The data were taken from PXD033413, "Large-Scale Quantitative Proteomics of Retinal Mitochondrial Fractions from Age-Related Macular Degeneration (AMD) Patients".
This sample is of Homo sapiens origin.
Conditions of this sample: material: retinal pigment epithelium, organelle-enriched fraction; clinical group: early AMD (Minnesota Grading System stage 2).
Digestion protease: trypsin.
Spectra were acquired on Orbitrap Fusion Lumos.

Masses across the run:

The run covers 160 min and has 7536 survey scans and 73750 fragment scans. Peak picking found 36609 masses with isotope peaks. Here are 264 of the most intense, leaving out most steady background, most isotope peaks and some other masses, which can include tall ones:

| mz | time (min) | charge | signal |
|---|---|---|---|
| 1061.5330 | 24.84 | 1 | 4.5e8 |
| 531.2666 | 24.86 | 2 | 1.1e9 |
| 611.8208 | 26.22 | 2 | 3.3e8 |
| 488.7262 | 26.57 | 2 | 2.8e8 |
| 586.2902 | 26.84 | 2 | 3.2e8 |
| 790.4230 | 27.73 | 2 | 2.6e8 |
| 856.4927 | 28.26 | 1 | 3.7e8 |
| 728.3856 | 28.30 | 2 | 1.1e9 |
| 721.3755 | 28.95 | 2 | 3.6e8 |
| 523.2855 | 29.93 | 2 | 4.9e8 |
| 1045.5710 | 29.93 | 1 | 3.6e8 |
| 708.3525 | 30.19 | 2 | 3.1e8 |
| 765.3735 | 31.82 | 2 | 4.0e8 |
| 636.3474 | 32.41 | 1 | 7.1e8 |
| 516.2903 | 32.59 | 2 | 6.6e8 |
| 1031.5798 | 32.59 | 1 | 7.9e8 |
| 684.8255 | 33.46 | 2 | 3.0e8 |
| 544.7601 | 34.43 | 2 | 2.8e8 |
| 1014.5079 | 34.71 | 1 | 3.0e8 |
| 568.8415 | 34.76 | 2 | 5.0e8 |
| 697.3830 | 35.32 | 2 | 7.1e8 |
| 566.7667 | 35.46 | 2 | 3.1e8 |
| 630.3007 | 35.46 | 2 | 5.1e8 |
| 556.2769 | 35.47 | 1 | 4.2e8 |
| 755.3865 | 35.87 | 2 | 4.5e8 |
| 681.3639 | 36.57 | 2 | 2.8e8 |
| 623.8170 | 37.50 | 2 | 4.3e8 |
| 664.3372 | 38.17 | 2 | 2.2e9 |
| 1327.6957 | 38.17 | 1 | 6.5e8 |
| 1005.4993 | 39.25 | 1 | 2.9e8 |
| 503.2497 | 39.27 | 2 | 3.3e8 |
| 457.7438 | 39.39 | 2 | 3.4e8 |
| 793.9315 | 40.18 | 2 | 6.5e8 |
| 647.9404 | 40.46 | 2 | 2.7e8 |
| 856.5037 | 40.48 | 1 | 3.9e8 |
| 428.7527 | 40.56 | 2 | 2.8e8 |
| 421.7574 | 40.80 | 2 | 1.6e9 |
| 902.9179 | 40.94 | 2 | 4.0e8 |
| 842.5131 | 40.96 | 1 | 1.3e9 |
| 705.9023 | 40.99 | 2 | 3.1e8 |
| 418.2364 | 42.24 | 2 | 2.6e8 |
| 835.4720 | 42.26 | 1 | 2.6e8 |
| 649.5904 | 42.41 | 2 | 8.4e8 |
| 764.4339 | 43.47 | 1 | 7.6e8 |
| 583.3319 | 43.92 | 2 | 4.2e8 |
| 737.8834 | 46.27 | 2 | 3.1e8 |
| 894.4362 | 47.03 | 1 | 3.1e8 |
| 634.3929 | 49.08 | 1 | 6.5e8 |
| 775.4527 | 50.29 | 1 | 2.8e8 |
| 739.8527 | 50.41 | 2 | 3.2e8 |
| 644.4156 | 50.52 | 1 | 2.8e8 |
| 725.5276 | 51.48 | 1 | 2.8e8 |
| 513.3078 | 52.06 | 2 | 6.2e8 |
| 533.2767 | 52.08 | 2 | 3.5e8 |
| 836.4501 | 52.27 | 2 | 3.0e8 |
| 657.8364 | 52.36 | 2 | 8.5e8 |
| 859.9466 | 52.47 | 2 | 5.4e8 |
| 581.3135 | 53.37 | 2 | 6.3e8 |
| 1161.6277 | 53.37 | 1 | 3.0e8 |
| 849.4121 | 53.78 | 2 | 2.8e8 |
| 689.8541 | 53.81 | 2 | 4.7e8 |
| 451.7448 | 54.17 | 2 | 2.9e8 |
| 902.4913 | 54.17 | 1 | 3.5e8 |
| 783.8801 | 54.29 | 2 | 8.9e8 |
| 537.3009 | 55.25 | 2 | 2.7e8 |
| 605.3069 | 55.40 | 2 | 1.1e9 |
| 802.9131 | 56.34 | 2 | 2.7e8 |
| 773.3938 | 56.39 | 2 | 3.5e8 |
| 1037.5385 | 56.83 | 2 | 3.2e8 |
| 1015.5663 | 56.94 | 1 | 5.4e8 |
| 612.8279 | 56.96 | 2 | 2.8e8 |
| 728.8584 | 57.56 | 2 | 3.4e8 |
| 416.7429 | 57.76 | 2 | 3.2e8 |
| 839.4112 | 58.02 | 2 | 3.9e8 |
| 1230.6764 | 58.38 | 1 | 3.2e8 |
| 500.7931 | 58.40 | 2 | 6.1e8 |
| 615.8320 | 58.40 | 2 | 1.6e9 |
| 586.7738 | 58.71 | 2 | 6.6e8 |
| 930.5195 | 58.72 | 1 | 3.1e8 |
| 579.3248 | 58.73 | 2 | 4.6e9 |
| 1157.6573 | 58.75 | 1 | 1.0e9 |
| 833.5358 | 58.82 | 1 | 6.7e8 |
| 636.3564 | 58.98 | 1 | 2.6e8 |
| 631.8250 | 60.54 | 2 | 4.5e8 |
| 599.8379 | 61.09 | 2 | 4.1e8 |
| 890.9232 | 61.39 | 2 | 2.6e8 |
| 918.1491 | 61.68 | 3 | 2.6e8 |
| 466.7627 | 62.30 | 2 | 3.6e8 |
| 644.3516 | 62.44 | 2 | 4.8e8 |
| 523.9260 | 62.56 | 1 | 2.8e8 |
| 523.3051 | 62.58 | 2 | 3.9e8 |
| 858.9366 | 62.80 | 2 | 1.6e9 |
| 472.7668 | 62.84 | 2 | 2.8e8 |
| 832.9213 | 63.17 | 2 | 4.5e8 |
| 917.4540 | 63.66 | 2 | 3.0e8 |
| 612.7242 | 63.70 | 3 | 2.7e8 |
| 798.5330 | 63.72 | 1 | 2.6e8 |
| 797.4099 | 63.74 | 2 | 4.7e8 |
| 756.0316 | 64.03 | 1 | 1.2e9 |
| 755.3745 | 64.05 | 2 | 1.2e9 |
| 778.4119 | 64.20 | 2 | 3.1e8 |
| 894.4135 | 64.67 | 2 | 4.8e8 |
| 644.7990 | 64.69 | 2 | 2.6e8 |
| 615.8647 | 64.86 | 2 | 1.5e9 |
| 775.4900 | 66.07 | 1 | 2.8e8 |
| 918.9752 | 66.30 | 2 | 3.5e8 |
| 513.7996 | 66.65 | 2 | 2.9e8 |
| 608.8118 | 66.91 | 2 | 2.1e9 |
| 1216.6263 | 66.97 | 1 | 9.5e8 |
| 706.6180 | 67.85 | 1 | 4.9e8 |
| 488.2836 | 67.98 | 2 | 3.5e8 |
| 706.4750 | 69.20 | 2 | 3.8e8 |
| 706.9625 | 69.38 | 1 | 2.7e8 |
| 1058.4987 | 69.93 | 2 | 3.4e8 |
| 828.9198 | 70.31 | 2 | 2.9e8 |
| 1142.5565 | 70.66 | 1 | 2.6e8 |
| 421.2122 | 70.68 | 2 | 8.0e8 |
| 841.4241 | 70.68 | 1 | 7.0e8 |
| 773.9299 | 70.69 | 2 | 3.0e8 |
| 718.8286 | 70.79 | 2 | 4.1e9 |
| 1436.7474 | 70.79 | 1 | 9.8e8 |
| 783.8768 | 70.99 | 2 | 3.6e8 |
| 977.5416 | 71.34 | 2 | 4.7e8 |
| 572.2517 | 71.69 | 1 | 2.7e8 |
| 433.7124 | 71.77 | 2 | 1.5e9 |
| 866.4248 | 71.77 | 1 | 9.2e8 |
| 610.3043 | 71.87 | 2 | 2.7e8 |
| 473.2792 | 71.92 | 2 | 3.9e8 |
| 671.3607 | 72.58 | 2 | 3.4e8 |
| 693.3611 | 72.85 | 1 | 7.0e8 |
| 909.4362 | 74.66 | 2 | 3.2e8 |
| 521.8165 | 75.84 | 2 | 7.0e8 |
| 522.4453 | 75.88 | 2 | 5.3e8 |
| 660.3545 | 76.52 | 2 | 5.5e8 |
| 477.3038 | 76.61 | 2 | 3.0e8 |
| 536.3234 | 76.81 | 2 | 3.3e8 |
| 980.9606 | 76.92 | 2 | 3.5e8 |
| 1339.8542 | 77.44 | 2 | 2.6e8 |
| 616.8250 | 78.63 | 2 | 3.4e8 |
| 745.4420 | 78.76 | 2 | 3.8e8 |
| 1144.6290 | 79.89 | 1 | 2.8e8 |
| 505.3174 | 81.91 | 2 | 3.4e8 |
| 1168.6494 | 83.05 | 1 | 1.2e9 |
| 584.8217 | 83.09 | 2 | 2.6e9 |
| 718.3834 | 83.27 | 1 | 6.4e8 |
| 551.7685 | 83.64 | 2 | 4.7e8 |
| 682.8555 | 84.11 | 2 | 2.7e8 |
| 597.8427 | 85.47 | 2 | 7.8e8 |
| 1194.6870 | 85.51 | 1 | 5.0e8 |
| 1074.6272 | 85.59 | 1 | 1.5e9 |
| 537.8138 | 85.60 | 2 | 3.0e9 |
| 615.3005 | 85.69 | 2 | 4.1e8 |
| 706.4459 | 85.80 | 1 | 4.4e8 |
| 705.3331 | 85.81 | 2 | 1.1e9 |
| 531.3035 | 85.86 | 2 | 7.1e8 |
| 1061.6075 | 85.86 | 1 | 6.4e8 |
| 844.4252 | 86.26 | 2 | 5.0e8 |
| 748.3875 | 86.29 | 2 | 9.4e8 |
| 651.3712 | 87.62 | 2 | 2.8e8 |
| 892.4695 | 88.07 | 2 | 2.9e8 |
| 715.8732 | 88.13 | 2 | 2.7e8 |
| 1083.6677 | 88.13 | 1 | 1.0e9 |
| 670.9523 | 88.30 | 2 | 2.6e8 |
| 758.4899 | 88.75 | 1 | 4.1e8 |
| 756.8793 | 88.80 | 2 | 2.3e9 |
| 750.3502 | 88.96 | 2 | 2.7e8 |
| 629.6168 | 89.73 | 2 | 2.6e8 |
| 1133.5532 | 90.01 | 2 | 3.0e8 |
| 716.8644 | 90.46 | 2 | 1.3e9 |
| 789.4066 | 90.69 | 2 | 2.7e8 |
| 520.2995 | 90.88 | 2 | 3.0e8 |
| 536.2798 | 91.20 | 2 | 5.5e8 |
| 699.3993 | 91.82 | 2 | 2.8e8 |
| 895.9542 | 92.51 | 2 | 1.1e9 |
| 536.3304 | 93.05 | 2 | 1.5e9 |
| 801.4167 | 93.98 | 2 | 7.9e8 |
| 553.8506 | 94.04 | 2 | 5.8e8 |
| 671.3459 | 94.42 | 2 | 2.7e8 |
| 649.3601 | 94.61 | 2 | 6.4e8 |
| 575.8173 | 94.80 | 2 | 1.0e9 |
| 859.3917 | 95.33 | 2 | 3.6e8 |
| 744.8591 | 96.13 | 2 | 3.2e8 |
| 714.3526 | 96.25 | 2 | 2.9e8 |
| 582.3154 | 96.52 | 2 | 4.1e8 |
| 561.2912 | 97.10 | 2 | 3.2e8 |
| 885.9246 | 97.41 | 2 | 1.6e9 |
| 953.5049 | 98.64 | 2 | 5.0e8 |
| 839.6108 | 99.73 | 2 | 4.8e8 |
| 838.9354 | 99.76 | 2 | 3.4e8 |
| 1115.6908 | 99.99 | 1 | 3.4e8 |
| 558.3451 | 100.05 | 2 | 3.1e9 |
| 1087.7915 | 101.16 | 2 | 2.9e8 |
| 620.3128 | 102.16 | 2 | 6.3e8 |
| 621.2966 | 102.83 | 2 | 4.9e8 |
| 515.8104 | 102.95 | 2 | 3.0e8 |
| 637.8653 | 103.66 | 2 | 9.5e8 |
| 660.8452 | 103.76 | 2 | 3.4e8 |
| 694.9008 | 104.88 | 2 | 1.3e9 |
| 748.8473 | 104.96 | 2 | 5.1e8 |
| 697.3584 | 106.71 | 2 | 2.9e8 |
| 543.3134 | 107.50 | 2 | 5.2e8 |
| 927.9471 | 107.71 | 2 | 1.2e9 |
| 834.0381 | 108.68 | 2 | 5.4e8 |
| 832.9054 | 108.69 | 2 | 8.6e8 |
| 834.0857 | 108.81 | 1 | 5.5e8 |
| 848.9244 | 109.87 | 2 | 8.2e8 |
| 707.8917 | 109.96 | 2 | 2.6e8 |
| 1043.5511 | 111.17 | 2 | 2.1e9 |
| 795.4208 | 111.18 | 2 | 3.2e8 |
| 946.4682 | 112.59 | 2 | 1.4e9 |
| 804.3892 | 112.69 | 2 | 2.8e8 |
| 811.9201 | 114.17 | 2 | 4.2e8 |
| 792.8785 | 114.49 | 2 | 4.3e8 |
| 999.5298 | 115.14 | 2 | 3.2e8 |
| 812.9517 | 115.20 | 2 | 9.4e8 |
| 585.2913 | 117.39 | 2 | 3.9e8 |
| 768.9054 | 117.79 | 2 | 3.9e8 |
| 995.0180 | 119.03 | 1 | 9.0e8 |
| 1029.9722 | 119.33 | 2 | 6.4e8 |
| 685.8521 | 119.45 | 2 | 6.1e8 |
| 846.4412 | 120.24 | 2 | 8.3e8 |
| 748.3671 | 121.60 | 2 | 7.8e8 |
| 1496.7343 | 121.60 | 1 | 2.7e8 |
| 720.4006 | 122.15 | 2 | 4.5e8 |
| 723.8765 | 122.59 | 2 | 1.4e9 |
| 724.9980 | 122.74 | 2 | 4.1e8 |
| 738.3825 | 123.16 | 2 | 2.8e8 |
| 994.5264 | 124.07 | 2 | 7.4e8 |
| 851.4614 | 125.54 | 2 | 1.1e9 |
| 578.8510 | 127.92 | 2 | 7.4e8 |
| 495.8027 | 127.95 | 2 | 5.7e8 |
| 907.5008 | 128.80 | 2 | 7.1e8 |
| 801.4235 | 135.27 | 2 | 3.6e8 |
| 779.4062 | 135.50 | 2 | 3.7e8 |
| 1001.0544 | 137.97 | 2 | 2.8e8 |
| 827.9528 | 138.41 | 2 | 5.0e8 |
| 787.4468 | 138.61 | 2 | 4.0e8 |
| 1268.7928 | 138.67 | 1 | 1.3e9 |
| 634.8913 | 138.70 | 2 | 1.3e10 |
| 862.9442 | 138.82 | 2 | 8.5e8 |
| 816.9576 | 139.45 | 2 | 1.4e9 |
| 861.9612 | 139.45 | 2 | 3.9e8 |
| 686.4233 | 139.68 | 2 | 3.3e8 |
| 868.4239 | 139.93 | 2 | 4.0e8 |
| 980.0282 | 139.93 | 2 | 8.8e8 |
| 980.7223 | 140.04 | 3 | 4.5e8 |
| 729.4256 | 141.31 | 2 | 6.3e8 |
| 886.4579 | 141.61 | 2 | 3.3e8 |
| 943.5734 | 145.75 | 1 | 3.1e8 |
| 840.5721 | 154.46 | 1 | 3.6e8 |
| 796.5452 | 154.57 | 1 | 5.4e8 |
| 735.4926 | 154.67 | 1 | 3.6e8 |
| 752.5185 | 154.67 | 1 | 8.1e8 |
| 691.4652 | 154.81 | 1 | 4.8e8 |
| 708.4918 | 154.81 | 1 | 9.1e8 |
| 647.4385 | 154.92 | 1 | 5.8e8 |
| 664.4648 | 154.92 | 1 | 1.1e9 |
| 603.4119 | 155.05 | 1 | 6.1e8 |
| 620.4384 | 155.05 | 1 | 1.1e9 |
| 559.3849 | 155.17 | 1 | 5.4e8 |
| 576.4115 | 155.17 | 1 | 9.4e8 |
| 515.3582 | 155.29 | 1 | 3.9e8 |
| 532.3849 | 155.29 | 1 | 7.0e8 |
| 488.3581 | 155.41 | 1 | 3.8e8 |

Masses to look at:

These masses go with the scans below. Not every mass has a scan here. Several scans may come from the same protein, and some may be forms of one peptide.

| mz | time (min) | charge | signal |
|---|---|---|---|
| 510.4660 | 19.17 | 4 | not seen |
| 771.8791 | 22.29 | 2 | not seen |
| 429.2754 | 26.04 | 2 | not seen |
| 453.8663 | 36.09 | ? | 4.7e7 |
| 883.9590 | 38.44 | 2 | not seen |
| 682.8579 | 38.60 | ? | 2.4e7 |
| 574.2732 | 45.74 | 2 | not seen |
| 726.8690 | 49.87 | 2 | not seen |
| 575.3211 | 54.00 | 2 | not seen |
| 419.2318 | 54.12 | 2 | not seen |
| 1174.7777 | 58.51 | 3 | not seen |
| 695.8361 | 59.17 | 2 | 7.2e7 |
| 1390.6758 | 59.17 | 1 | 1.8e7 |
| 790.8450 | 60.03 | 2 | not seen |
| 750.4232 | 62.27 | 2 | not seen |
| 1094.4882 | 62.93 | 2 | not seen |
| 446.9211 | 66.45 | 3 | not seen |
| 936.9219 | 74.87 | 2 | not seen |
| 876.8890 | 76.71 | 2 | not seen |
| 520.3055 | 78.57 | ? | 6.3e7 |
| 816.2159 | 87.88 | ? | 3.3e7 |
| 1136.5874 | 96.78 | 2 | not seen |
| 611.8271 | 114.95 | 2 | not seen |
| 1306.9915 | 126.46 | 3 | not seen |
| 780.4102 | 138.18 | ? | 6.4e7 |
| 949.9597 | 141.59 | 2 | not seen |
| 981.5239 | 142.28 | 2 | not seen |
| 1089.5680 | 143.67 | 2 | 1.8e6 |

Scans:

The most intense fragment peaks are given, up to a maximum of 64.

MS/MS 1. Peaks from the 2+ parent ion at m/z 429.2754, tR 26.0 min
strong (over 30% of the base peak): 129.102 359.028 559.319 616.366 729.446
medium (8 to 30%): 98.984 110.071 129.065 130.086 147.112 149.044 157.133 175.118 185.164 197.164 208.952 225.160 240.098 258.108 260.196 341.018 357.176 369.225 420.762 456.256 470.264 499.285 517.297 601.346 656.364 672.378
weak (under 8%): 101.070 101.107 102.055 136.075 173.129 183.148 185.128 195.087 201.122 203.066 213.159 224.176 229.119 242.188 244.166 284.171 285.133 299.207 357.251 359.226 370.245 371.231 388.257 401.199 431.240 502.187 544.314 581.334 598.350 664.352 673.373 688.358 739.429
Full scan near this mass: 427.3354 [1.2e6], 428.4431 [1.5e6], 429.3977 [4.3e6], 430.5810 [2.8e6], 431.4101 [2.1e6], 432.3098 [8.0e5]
ID: KLVEQLK (confidence 99%)
Peak labels: y1-H2O = 129.10; y6 = 729.45; y5 = 616.37; y1 = 147.11; y4 = 517.30; internal VEQ = 357.18; p-NH3 2+ = 420.76; y1-NH3 = 130.09; y2 = 260.20; b2-NH3 = 225.16; y4-H2O = 499.29; y3 = 388.26; y3-NH3 = 371.23; y3-H2O = 370.25; b2 = 242.19; immonium E = 102.06; a1 = 101.11; b5-NH3 = 581.33; immonium Q = 101.07; b2-H2O = 224.18; b5 = 598.35

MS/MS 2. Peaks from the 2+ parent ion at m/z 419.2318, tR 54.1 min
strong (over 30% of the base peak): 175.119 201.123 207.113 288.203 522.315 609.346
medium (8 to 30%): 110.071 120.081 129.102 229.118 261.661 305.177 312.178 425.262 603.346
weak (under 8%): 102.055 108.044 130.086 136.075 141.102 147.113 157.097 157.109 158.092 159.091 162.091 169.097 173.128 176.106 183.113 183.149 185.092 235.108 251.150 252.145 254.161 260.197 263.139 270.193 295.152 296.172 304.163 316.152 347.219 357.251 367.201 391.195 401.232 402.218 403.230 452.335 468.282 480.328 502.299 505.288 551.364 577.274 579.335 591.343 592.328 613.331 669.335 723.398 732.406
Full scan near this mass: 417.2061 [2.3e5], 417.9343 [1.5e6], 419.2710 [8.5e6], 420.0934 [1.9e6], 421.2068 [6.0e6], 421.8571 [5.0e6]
ID: DLSPLHR (confidence 98%)
Peak labels: a2 = 201.12; y4 = 522.32; y5 = 609.35; y1 = 175.12; b2 = 229.12; y4 2+ = 261.66; y3 = 425.26; y2 = 312.18; y5 2+ = 305.18; immonium H = 110.07; y4-NH3 = 505.29; b3 = 316.15; y5-H2O 2+ = 296.17; y2-NH3 = 295.15; internal SP-CO = 157.10; y1-NH3 = 158.09; y1-H2O = 157.11; internal SP = 185.09; internal LH = 251.15

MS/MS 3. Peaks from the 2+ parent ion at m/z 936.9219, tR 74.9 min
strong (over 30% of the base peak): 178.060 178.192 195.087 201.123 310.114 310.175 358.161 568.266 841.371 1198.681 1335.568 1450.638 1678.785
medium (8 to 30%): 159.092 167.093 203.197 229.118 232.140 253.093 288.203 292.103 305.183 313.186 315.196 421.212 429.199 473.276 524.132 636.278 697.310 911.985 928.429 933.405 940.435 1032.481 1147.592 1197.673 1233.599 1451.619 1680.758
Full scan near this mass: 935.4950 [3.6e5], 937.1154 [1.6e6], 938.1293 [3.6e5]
ID: GHDLNED(-18.01)GLVSWEEYK (confidence 30%); or GHDLNE(-18.01)DGLVSWEEYK (confidence 10%)
Peak labels under the best match: b2 = 195.09; b3 = 310.11; y6 = 841.37; y2 = 310.18; y4 = 568.27; internal DL-CO = 201.12; y12 = 1450.64; y14 = 1678.79; y3-H2O = 421.21; a2 = 167.09; y7 = 940.44; b10 = 1032.48; b9 = 933.41; immonium W = 159.09; internal DL = 229.12; b3-H2O = 292.10; internal HD = 253.09

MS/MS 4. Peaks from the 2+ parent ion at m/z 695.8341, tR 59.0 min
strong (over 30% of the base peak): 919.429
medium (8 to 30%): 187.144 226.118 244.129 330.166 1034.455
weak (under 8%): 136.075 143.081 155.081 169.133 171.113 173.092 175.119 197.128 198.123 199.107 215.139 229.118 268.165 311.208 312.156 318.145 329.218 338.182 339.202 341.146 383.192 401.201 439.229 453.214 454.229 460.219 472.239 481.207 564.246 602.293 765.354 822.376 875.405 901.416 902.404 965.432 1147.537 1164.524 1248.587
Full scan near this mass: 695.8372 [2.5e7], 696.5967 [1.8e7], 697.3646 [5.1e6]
ID: AATLDPGYYTYR (confidence 99%)
Peak labels: y7 = 919.43; y8 = 1034.46; b3 = 244.13; b3-H2O = 226.12; internal TL-CO = 187.14; internal TLD = 330.17; y6 = 822.38; y7 2+ = 460.22; b5-H2O = 454.23; internal TL = 215.14; y4 = 602.29; b2 = 143.08; y9 = 1147.54; b4-H2O = 339.20; y7-NH3 = 902.40; y1 = 175.12; y5 = 765.35; y10 = 1248.59; y3 = 439.23; internal TLD-H2O = 312.16; internal PGY = 318.15; internal LDPG = 383.19; b5 = 472.24; internal PG = 155.08; internal ATLD = 401.20; internal AT = 173.09; internal TL-H2O = 197.13; y2 = 338.18; y7-H2O = 901.42; immonium Y = 136.08; internal LD = 229.12; internal PGYY = 481.21

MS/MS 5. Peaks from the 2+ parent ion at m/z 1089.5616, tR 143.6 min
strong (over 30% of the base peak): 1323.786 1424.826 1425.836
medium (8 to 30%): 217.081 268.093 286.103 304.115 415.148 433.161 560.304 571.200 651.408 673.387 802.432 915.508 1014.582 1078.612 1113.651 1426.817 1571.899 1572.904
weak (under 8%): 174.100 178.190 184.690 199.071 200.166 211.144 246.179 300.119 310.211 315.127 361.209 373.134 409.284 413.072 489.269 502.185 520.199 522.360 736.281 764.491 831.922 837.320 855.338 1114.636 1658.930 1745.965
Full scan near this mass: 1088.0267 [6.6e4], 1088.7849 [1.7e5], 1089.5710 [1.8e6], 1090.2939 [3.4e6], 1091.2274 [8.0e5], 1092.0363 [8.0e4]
ID: DTSESSFTPLVVIELAQDVK (confidence 99%)
Peak labels: y12 = 1323.79; y13 iso1 = 1425.84; y13 = 1424.83; y9 = 1014.58; b3-H2O = 286.10; y8 = 915.51; b2 = 217.08; y5 = 560.30; y6 = 673.39; y14 iso1 = 1572.90; y7 = 802.43; y14 = 1571.90; y10 = 1113.65; b4-H2O = 415.15; b3 = 304.12; b4 = 433.16; internal PLVVIE = 651.41; b2-H2O = 199.07; y15 = 1658.93; b8 = 855.34; y3 = 361.21; b5-H2O = 502.19; b8-H2O = 837.32; y16 = 1745.97; y4 = 489.27; internal PLVV = 409.28; internal PL = 211.14; b7-H2O = 736.28; y2 = 246.18; internal AQD = 315.13; internal PLV = 310.21

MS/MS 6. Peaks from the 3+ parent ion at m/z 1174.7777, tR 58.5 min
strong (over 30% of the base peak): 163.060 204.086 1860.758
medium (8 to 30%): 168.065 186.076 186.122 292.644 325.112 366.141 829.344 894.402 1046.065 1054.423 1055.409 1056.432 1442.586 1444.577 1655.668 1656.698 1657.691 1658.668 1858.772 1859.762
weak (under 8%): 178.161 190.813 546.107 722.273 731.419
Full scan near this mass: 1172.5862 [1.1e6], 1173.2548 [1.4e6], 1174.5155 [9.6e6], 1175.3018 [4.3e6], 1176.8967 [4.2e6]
ID: N(+1864.63)VC(+57.02)DIC(+57.02)TDDLMGSR picked at isotope +2 (confidence 90%)
Peak labels: oxonium HexNAc = 204.09; Y1 iso2 = 1860.76; oxonium HexNAc-2H2O = 168.07; Y1 iso1 = 1859.76; oxonium HexHexNAc = 366.14; oxonium HexNAc-H2O = 186.08; y12 = 1442.59; y9 = 1054.42; Y1 = 1858.77; Y0 = 1655.67; y8 = 894.40; a2 = 186.12

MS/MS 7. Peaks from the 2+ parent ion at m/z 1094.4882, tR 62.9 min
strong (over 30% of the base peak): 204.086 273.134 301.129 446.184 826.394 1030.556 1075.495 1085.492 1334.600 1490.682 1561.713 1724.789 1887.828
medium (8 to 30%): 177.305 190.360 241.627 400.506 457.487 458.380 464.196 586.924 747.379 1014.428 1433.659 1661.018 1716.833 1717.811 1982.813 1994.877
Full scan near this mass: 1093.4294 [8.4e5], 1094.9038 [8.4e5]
ID: HYYYAGVC(+57.02)VPAC(+57.02)PPNTYR (confidence 99%)
Peak labels: y9 = 1075.50; b2 = 301.13; y11 = 1334.60; y16 = 1887.83; y13 = 1490.68; a2 = 273.13; b3-H2O = 446.18; y14 = 1561.71; y15 = 1724.79; p-H2O 2+ = 1085.49; y6 = 747.38; b3 = 464.20; y12 = 1433.66; b8 = 1014.43

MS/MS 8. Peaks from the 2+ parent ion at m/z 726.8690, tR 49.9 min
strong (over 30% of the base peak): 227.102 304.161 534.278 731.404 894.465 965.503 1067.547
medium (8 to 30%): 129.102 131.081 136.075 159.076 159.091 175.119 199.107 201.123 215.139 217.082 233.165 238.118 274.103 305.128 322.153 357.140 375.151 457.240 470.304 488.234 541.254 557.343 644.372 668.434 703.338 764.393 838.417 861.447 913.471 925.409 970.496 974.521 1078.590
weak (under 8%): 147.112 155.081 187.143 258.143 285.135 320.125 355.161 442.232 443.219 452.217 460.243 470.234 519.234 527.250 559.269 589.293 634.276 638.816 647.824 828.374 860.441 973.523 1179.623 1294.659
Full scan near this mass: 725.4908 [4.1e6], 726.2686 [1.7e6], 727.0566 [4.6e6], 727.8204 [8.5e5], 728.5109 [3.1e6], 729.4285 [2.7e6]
ID: SADTLAYSSSPVVR (confidence 99%)
Peak labels: y9 = 965.50; y8 = 894.47; y7 = 731.40; y6 = 644.37; y1 = 175.12; b4 = 375.15; y10 = 1078.59; b4-H2O = 357.14; b3 = 274.10; internal DT = 217.08; a2 = 131.08; y5 = 557.34; internal TL = 215.14; b2 = 159.08; b5 = 488.23; y4 = 470.30; immonium Y = 136.08; y11 = 1179.62; b6 = 559.27; y12 = 1294.66; internal TL-CO = 187.14; a5 = 460.24

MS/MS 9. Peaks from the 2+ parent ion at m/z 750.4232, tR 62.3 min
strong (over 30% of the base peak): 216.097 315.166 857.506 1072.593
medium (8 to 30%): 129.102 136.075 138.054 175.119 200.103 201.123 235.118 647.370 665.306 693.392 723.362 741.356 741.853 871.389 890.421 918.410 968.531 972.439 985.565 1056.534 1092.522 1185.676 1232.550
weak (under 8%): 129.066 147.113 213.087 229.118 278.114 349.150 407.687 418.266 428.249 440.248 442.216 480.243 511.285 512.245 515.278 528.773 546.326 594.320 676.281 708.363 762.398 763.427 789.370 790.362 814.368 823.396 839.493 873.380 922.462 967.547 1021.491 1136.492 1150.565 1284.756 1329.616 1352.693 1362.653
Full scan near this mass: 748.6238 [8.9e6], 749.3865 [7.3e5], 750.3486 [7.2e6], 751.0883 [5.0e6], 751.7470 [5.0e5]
ID: TNVLSQPLTQATVK (confidence 99%)
Peak labels: b2 = 216.10; y8 = 857.51; b3 = 315.17; y10 = 1072.59; y11 = 1185.68; y6 = 647.37; y9-NH3 = 968.53; y9 = 985.57; internal LS = 201.12; internal QA = 200.10; b7-NH3 = 723.36; y1-H2O = 129.10; internal PLTQA = 511.29; b4 = 428.25; y1 = 147.11; b5 = 515.28; y5 = 546.33; y8-H2O = 839.49; y4 = 418.27; y12 = 1284.76; internal QPLT = 440.25; y9-H2O = 967.55

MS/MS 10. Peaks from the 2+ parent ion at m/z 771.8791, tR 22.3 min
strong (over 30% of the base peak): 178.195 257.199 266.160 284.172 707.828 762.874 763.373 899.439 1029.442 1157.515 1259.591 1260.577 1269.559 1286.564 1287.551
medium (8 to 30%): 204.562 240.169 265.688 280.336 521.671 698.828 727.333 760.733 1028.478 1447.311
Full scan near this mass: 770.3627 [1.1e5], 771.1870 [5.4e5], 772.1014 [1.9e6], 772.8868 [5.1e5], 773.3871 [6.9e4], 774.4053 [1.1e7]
ID: KKEEEATEWQHK (confidence 99%)
Peak labels: y2 = 284.17; y10 = 1286.56; b10 = 1259.59; p-NH3 2+ = 763.37; y11 2+ = 707.83; y9 = 1157.52; y7 = 899.44; p-H2O 2+ = 762.87; y2-H2O = 266.16; b2 = 257.20; b11 2+ = 698.83; y8 = 1028.48; b2-NH3 = 240.17

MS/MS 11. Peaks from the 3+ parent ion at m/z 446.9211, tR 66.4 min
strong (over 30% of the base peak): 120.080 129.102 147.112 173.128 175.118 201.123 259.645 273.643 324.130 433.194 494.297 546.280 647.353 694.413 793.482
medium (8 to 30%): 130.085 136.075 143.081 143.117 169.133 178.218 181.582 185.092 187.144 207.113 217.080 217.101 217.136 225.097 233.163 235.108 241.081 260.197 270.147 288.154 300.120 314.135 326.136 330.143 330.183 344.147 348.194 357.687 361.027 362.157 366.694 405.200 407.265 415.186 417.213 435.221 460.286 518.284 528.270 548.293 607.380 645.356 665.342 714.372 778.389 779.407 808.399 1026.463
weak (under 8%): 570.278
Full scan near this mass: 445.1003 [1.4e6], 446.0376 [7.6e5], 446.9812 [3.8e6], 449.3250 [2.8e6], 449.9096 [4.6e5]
ID: HSHALVSLSFLK (confidence 99%)
Peak labels: b4 = 433.19; y6 = 694.41; immonium F = 120.08; internal SL-CO = 173.13; b5 = 546.28; y1 = 147.11; y4 = 494.30; y7 = 793.48; internal SL = 201.12; y1-H2O = 129.10; b5 2+ = 273.64; b3 = 362.16; b4 2+ = 217.10; y2 = 260.20; y1-NH3 = 130.09; y5 = 607.38; y3 = 407.27; a5 = 518.28; b2 = 225.10; internal SLS = 288.15; b3 2+ = 181.58; b3-H2O = 344.15; internal SLS-H2O = 270.15; internal LSF-H2O = 330.18; internal SF = 235.11; b7-H2O 2+ = 357.69; internal SF-CO = 207.11; b5-H2O = 528.27; internal LSF = 348.19; internal SLSF = 435.22; b4-H2O = 415.19; a4 = 405.20; b7 2+ = 366.69; b7-H2O = 714.37

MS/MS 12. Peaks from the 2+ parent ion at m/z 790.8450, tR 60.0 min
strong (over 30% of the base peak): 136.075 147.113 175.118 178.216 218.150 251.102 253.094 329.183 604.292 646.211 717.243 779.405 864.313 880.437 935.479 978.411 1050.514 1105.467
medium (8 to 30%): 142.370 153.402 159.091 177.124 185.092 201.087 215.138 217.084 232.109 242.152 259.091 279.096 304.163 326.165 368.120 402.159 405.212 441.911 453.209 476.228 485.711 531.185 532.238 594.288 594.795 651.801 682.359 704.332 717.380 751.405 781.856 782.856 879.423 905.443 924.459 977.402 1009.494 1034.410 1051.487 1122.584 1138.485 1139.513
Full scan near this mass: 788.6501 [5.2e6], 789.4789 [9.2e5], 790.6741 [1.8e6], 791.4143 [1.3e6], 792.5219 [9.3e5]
ID: DYDHDAFLGAEEAK (confidence 99%)
Peak labels: y2 = 218.15; b5 = 646.21; y1 = 147.11; y10 = 1050.51; b7 = 864.31; a2 = 251.10; internal DH = 253.09; y9 = 935.48; y6 = 604.29; immonium Y = 136.08; b10 = 1105.47; y3-H2O = 329.18; b6 = 717.24; b8 iso1 = 978.41; b4 = 531.19; b8 = 977.40; y7 = 717.38; y12 2+ = 651.80; b9 = 1034.41; y11 2+ iso1 = 594.80; y4 = 476.23; internal DHD = 368.12; internal AE = 201.09; p-H2O 2+ = 781.86; y11 2+ = 594.29; b2 = 279.10; internal LGA = 242.15; internal EE = 259.09

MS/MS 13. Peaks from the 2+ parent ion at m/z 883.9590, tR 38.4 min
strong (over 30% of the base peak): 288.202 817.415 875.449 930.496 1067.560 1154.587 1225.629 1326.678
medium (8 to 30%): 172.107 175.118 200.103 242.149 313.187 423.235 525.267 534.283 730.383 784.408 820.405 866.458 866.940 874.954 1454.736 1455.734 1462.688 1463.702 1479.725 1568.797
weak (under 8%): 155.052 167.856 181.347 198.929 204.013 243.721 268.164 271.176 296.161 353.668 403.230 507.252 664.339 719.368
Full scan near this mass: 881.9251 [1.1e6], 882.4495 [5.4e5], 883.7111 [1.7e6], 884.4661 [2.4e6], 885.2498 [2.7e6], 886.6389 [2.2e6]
ID: QALQTASHLSQQADLR (confidence 99%)
Peak labels: y2 = 288.20; p-NH3 2+ = 875.45; y7 = 817.42; y10 = 1154.59; y12 = 1326.68; y11 = 1225.63; y8 = 930.50; y9 = 1067.56; y13 iso1 = 1455.73; y1 = 175.12; p-H2O 2+ = 874.95; y13 = 1454.74; b3 = 313.19; b2 = 200.10; y14 2+ = 784.41; a2 = 172.11; b8-NH3 = 820.41; b14-NH3 iso1 = 1463.70; b14-NH3 = 1462.69; b14 = 1479.73; b4-H2O = 423.24; b5-NH3 = 525.27; y9 2+ = 534.28; y6 = 730.38; internal LQ = 242.15; y3 = 403.23; b3-NH3 = 296.16; y2-NH3 = 271.18

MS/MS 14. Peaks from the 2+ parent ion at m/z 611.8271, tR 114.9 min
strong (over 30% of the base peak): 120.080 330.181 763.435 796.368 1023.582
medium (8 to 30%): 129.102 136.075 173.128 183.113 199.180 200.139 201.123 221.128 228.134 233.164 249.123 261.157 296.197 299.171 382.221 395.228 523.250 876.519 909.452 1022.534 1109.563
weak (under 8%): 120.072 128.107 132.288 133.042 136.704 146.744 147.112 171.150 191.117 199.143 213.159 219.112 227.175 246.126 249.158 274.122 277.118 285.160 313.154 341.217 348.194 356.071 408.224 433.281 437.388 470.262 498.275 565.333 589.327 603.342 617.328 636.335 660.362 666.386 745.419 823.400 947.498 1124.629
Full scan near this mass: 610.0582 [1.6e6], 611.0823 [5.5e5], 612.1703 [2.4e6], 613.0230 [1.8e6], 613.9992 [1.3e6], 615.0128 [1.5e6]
ID: LSLLC(+57.02)IDFNK (confidence 99%)
Peak labels: immonium F = 120.08; y6 = 796.37; a2 = 173.13; b2 = 201.12; y7 = 909.45; b3-H2O = 296.20; y9 = 1109.56; b2-H2O = 183.11; y8 = 1022.53; y2 = 261.16; y4 = 523.25; y1-H2O = 129.10; y1 = 147.11; y5 = 636.34; y3 = 408.22; immonium C(cam) = 133.04
Further peaks fit a co-eluting peptide: VTFLPTGITFK (2+), giving b3 = 348.19; y3 = 395.23; y5 = 565.33; y6 = 666.39; y7 = 763.44; y8 = 876.52; y9 = 1023.58; y10 = 1124.63

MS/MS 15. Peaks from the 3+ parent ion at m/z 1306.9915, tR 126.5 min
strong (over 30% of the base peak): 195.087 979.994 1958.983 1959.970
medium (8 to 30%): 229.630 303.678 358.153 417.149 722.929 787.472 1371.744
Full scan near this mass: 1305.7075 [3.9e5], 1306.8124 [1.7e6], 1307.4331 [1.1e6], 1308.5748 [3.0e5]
ID: VDQKSTIVYPNKPRSGGMLFHIFC(+57.02)FLFC(+57.02)TGEIR picked at isotope +1 (confidence 50%)
Peak labels: y15 = 1959.97; b18 2+ = 979.99; b18 = 1958.98

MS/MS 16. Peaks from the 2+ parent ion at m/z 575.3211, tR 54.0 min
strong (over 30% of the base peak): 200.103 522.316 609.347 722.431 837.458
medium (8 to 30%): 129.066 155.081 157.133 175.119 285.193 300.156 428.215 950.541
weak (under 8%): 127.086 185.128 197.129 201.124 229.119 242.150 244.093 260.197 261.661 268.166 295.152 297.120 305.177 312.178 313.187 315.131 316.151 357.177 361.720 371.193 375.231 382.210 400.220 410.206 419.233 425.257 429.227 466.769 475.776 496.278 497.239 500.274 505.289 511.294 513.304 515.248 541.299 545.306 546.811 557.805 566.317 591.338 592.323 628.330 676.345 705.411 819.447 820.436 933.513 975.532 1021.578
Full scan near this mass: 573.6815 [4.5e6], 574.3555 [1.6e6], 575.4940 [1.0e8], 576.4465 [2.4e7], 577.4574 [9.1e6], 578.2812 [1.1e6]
Compared with scan 2, the neutral mass is about 312.18 Da heavier. Shared peaks include that scan's y1, y2, y3, y4, y5 and y5 2+. Shifted by that mass: scan 2's b2 to 541.30 (b6 here), b3 to 628.33 (b7 here).
ID: GAALDLSPLHR (confidence 99%)
Peak labels: y7 = 837.46; y5 = 609.35; y6 = 722.43; y4 = 522.32; b3 = 200.10; y8 = 950.54; y1 = 175.12; b2 = 129.07; internal ALD = 300.16; b5 = 428.22; internal AL-CO = 157.13; a4 = 285.19; y9 = 1021.58; y8 2+ = 475.78; b4 = 313.19; y2 = 312.18; internal LD = 229.12; internal AL = 185.13; y7-NH3 = 820.44; y9 2+ = 511.29; y7 2+ = 419.23; b5-H2O = 410.21; internal DLS = 316.15; internal LS = 201.12; a5 = 400.22; y7-H2O = 819.45; y6 2+ = 361.72; y5-NH3 = 592.32; a6 = 513.30; b6 = 541.30; y3 = 425.26; y4-NH3 = 505.29; y5 2+ = 305.18; internal AALD = 371.19; y6-NH3 = 705.41; y2-NH3 = 295.15; b10 = 975.53; y5-H2O = 591.34; b7 = 628.33; y10 2+ = 546.81; p-H2O 2+ = 566.32; y8-H2O 2+ = 466.77; y8-NH3 = 933.51

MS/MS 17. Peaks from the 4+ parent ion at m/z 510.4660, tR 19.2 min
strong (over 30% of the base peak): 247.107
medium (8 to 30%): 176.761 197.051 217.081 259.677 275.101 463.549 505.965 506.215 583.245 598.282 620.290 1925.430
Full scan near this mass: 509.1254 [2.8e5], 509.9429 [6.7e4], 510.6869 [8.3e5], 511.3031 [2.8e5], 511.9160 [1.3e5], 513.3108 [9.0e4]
ID: QYDEDGHTSEEKEGDATK (confidence 60%)
Peak labels: p-H2O 4+ = 505.97; y6 = 620.29; b2-NH3 = 275.10; y16 3+ = 583.25; y13 3+ = 463.55; internal SE = 217.08; p-NH3 4+ = 506.22

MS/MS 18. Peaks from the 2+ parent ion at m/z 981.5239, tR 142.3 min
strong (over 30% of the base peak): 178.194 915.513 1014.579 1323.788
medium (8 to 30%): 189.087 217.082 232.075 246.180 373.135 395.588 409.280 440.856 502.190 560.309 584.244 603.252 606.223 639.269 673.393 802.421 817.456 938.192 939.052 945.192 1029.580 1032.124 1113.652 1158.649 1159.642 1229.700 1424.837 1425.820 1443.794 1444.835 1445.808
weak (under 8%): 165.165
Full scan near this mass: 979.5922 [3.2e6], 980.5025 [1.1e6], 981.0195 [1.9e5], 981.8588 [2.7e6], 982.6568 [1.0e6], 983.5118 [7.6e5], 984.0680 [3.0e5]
Against scan 5, this peptide measures about 216.08 Da lighter. The peaks in common include scan 5's y5, y6, y7, y8, y9, y10, y12 and y13. Shifted by that mass: scan 5's b4 to 217.08 (b2 here), b8 to 639.27 (b6 here).
ID: SESSFTPLVVIELAQDVK (confidence 99%)
Peak labels: y12 = 1323.79; y9 = 1014.58; y8 = 915.51; y13 = 1424.84; y10 = 1113.65; y5 = 560.31; a2 = 189.09; y7 = 802.42; b2 = 217.08; y6 = 673.39; b4-H2O = 373.14; internal PLVV = 409.28; b6 = 639.27; y2 = 246.18

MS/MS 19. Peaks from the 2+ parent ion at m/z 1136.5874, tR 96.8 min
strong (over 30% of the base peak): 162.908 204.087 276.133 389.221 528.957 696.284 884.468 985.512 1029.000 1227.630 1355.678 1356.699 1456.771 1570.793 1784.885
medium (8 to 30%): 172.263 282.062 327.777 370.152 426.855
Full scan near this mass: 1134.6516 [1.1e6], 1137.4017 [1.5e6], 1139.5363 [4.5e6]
ID: FQLVDVNTGAELTPHQTFVR (confidence 90%)
Peak labels: y7 = 884.47; b2 = 276.13; y16 = 1784.89; y13 = 1456.77; y8 = 985.51; y10 = 1227.63; b3 = 389.22; y14 = 1570.79

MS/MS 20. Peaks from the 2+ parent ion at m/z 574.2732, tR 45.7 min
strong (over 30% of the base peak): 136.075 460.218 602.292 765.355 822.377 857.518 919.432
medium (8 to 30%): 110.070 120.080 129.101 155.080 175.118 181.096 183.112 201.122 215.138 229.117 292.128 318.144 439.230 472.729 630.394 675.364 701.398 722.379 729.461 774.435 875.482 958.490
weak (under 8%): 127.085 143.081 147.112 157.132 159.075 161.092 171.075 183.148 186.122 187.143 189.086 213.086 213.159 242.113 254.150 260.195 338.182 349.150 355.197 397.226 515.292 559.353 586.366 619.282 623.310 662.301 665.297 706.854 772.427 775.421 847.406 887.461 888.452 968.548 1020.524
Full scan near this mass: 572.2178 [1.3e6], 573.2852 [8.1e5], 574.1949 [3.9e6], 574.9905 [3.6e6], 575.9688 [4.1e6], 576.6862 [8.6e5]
Relative to scan 4, the neutral mass is about 243.12 Da lighter. Recurring here: scan 4's y1, y2, y3, y4, y5, y6, y7 and y7 2+. Shifted by that mass: that scan's b5 to 229.12 (b2 here).
ID: LDPGYYTYR (confidence 99%)
Peak labels: y7 2+ = 460.22; y6 = 822.38; y7 = 919.43; y5 = 765.36; y4 = 602.29; immonium Y = 136.08; internal PG = 155.08; a2 = 201.12; y3 = 439.23; y1 = 175.12; b2 = 229.12; internal PGY = 318.14; internal PG-CO = 127.09; internal DP = 213.09; y2 = 338.18

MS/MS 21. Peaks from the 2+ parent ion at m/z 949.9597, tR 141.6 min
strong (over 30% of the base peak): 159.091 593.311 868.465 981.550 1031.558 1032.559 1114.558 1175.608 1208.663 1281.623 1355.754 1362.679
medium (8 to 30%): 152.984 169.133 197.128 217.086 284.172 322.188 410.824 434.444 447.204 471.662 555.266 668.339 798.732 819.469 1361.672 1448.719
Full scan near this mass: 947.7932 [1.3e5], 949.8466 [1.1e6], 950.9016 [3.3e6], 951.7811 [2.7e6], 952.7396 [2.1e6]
ID: YTWSWGSPDILPMFAK (confidence 90%)
Peak labels: y5 = 593.31; immonium W = 159.09; y11 = 1175.61; y9 iso1 = 1032.56; y12 iso1 = 1362.68; y9 = 1031.56; y13 = 1448.72; y12 = 1361.67; y7 = 819.47; internal PMFA = 447.20

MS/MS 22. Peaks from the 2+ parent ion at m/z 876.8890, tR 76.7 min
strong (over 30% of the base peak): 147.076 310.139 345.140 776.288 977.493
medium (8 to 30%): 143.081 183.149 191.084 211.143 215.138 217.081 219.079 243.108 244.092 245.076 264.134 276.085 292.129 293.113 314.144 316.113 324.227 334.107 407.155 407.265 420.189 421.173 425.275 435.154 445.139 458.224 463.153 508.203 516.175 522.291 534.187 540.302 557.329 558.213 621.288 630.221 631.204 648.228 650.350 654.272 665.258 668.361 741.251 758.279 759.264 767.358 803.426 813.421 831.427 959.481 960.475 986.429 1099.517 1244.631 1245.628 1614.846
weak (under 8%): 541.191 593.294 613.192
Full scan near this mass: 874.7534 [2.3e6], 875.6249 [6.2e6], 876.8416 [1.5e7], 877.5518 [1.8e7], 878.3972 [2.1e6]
ID: SMDEANQPLLTDQYQ (confidence 99%)
Peak labels: y2 = 310.14; y1 = 147.08; y8 = 977.49; internal TDQ = 345.14; b7 = 776.29; internal DQ = 244.09; internal DE = 245.08; internal PLLTD = 540.30; internal PLLTDQ = 668.36; internal TDQY = 508.20; internal PL = 211.14; internal DEA = 316.11; b3 = 334.11; b7-NH3 = 759.26; a2 = 191.08; internal TD = 217.08; b5 = 534.19; internal PLL = 324.23; b6 = 648.23; b4 = 463.15; y5 = 654.27; b2 = 219.08; internal NQ = 243.11; b5-H2O = 516.18; internal PLLT = 425.28; internal LTDQ = 458.22; y2-NH3 = 293.11; y6 = 767.36; b9 = 986.43; b7-H2O = 758.28; y3-H2O = 420.19; internal PL-CO = 183.15; y3-NH3 = 421.17; internal DQY = 407.16; y8-NH3 = 960.48; b6-H2O = 630.22; b6-NH3 = 631.20; y2-H2O = 292.13; internal LT = 215.14; b4-H2O = 445.14; internal ANQ = 314.14; a4 = 435.15; b10 = 1099.52; y8-H2O = 959.48

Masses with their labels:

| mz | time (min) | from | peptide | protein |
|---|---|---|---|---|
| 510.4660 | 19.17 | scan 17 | QYDEDGHTSEEKEGDATK (uncertain) | KLC4, if the peptide is right |
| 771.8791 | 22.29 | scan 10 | KKEEEATEWQHK | RDX |
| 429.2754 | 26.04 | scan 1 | KLVEQLK | PHKA2 (or a close relative) |
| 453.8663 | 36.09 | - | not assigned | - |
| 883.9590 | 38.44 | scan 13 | QALQTASHLSQQADLR | RPN2 |
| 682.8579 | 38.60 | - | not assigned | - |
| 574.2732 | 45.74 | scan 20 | LDPGYYTYR | STRA6 |
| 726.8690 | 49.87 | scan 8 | SADTLAYSSSPVVR | GALNT11 |
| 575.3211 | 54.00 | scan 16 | GAALDLSPLHR | STRA6 |
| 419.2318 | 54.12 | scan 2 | DLSPLHR | STRA6 |
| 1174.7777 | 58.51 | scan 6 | N(+1864.63)VC(+57.02)DIC(+57.02)TDDLMGSR picked at isotope +2 | TYRP1 |
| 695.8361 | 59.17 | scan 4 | AATLDPGYYTYR | STRA6 |
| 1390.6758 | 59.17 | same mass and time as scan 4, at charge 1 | AATLDPGYYTYR | STRA6 |
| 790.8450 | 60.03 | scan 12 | DYDHDAFLGAEEAK | CALU |
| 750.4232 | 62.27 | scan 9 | TNVLSQPLTQATVK | RPN2 |
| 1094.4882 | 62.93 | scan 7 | HYYYAGVC(+57.02)VPAC(+57.02)PPNTYR | IGF1R |
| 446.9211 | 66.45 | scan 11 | HSHALVSLSFLK | IGF1R |
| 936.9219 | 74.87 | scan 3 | GHDLNED(-18.01)GLVSWEEYK (only a guess) | CALU, if the peptide is right |
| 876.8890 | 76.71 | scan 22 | SMDEANQPLLTDQYQ | TYRP1 |
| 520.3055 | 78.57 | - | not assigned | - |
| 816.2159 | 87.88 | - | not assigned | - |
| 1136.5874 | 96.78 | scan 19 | FQLVDVNTGAELTPHQTFVR | RPN2 |
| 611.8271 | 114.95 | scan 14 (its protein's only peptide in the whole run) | LSLLC(+57.02)IDFNK | THOP1 (rests on one peptide) |
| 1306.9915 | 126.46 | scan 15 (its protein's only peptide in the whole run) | VDQKSTIVYPNKPRSGGMLFHIFC(+57.02)FLFC(+57.02)TGEIR picked at isotope +1 (uncertain) | TRPA1, if the peptide is right (rests on one peptide) |
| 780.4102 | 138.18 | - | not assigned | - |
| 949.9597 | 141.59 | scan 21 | YTWSWGSPDILPMFAK | PIGN |
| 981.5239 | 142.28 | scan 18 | SESSFTPLVVIELAQDVK | ANO10 |
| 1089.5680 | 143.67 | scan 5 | DTSESSFTPLVVIELAQDVK | ANO10 |

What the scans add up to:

- Scans 2, 4, 16 and 20: 4 peptides of Receptor for retinol uptake STRA6 (STRA6, Q9BX79). These scans cover residues 398-408 and 556-567 of its 667 residues.
- Scans 5 and 18: 2 peptides of Anoctamin-10 (ANO10, Q9NW15). These scans cover residues 9-28 of its 660 residues.
- Scans 6 and 22: 2 peptides of 5,6-dihydroxyindole-2-carboxylic acid oxidase (TYRP1, P17643). These scans cover residues 256-269 and 506-520 of its 537 residues.
- Scans 7 and 11: 2 peptides of Insulin-like growth factor 1 receptor (IGF1R, P08069). These scans cover residues 253-270 and 392-403 of its 1367 residues.
- Scans 9, 13 and 19: 3 peptides of Dolichyl-diphosphooligosaccharide--protein glycosyltransferase subunit 2 (RPN2, P04844). These scans cover residues 163-178, 293-306 and 418-437 of its 631 residues.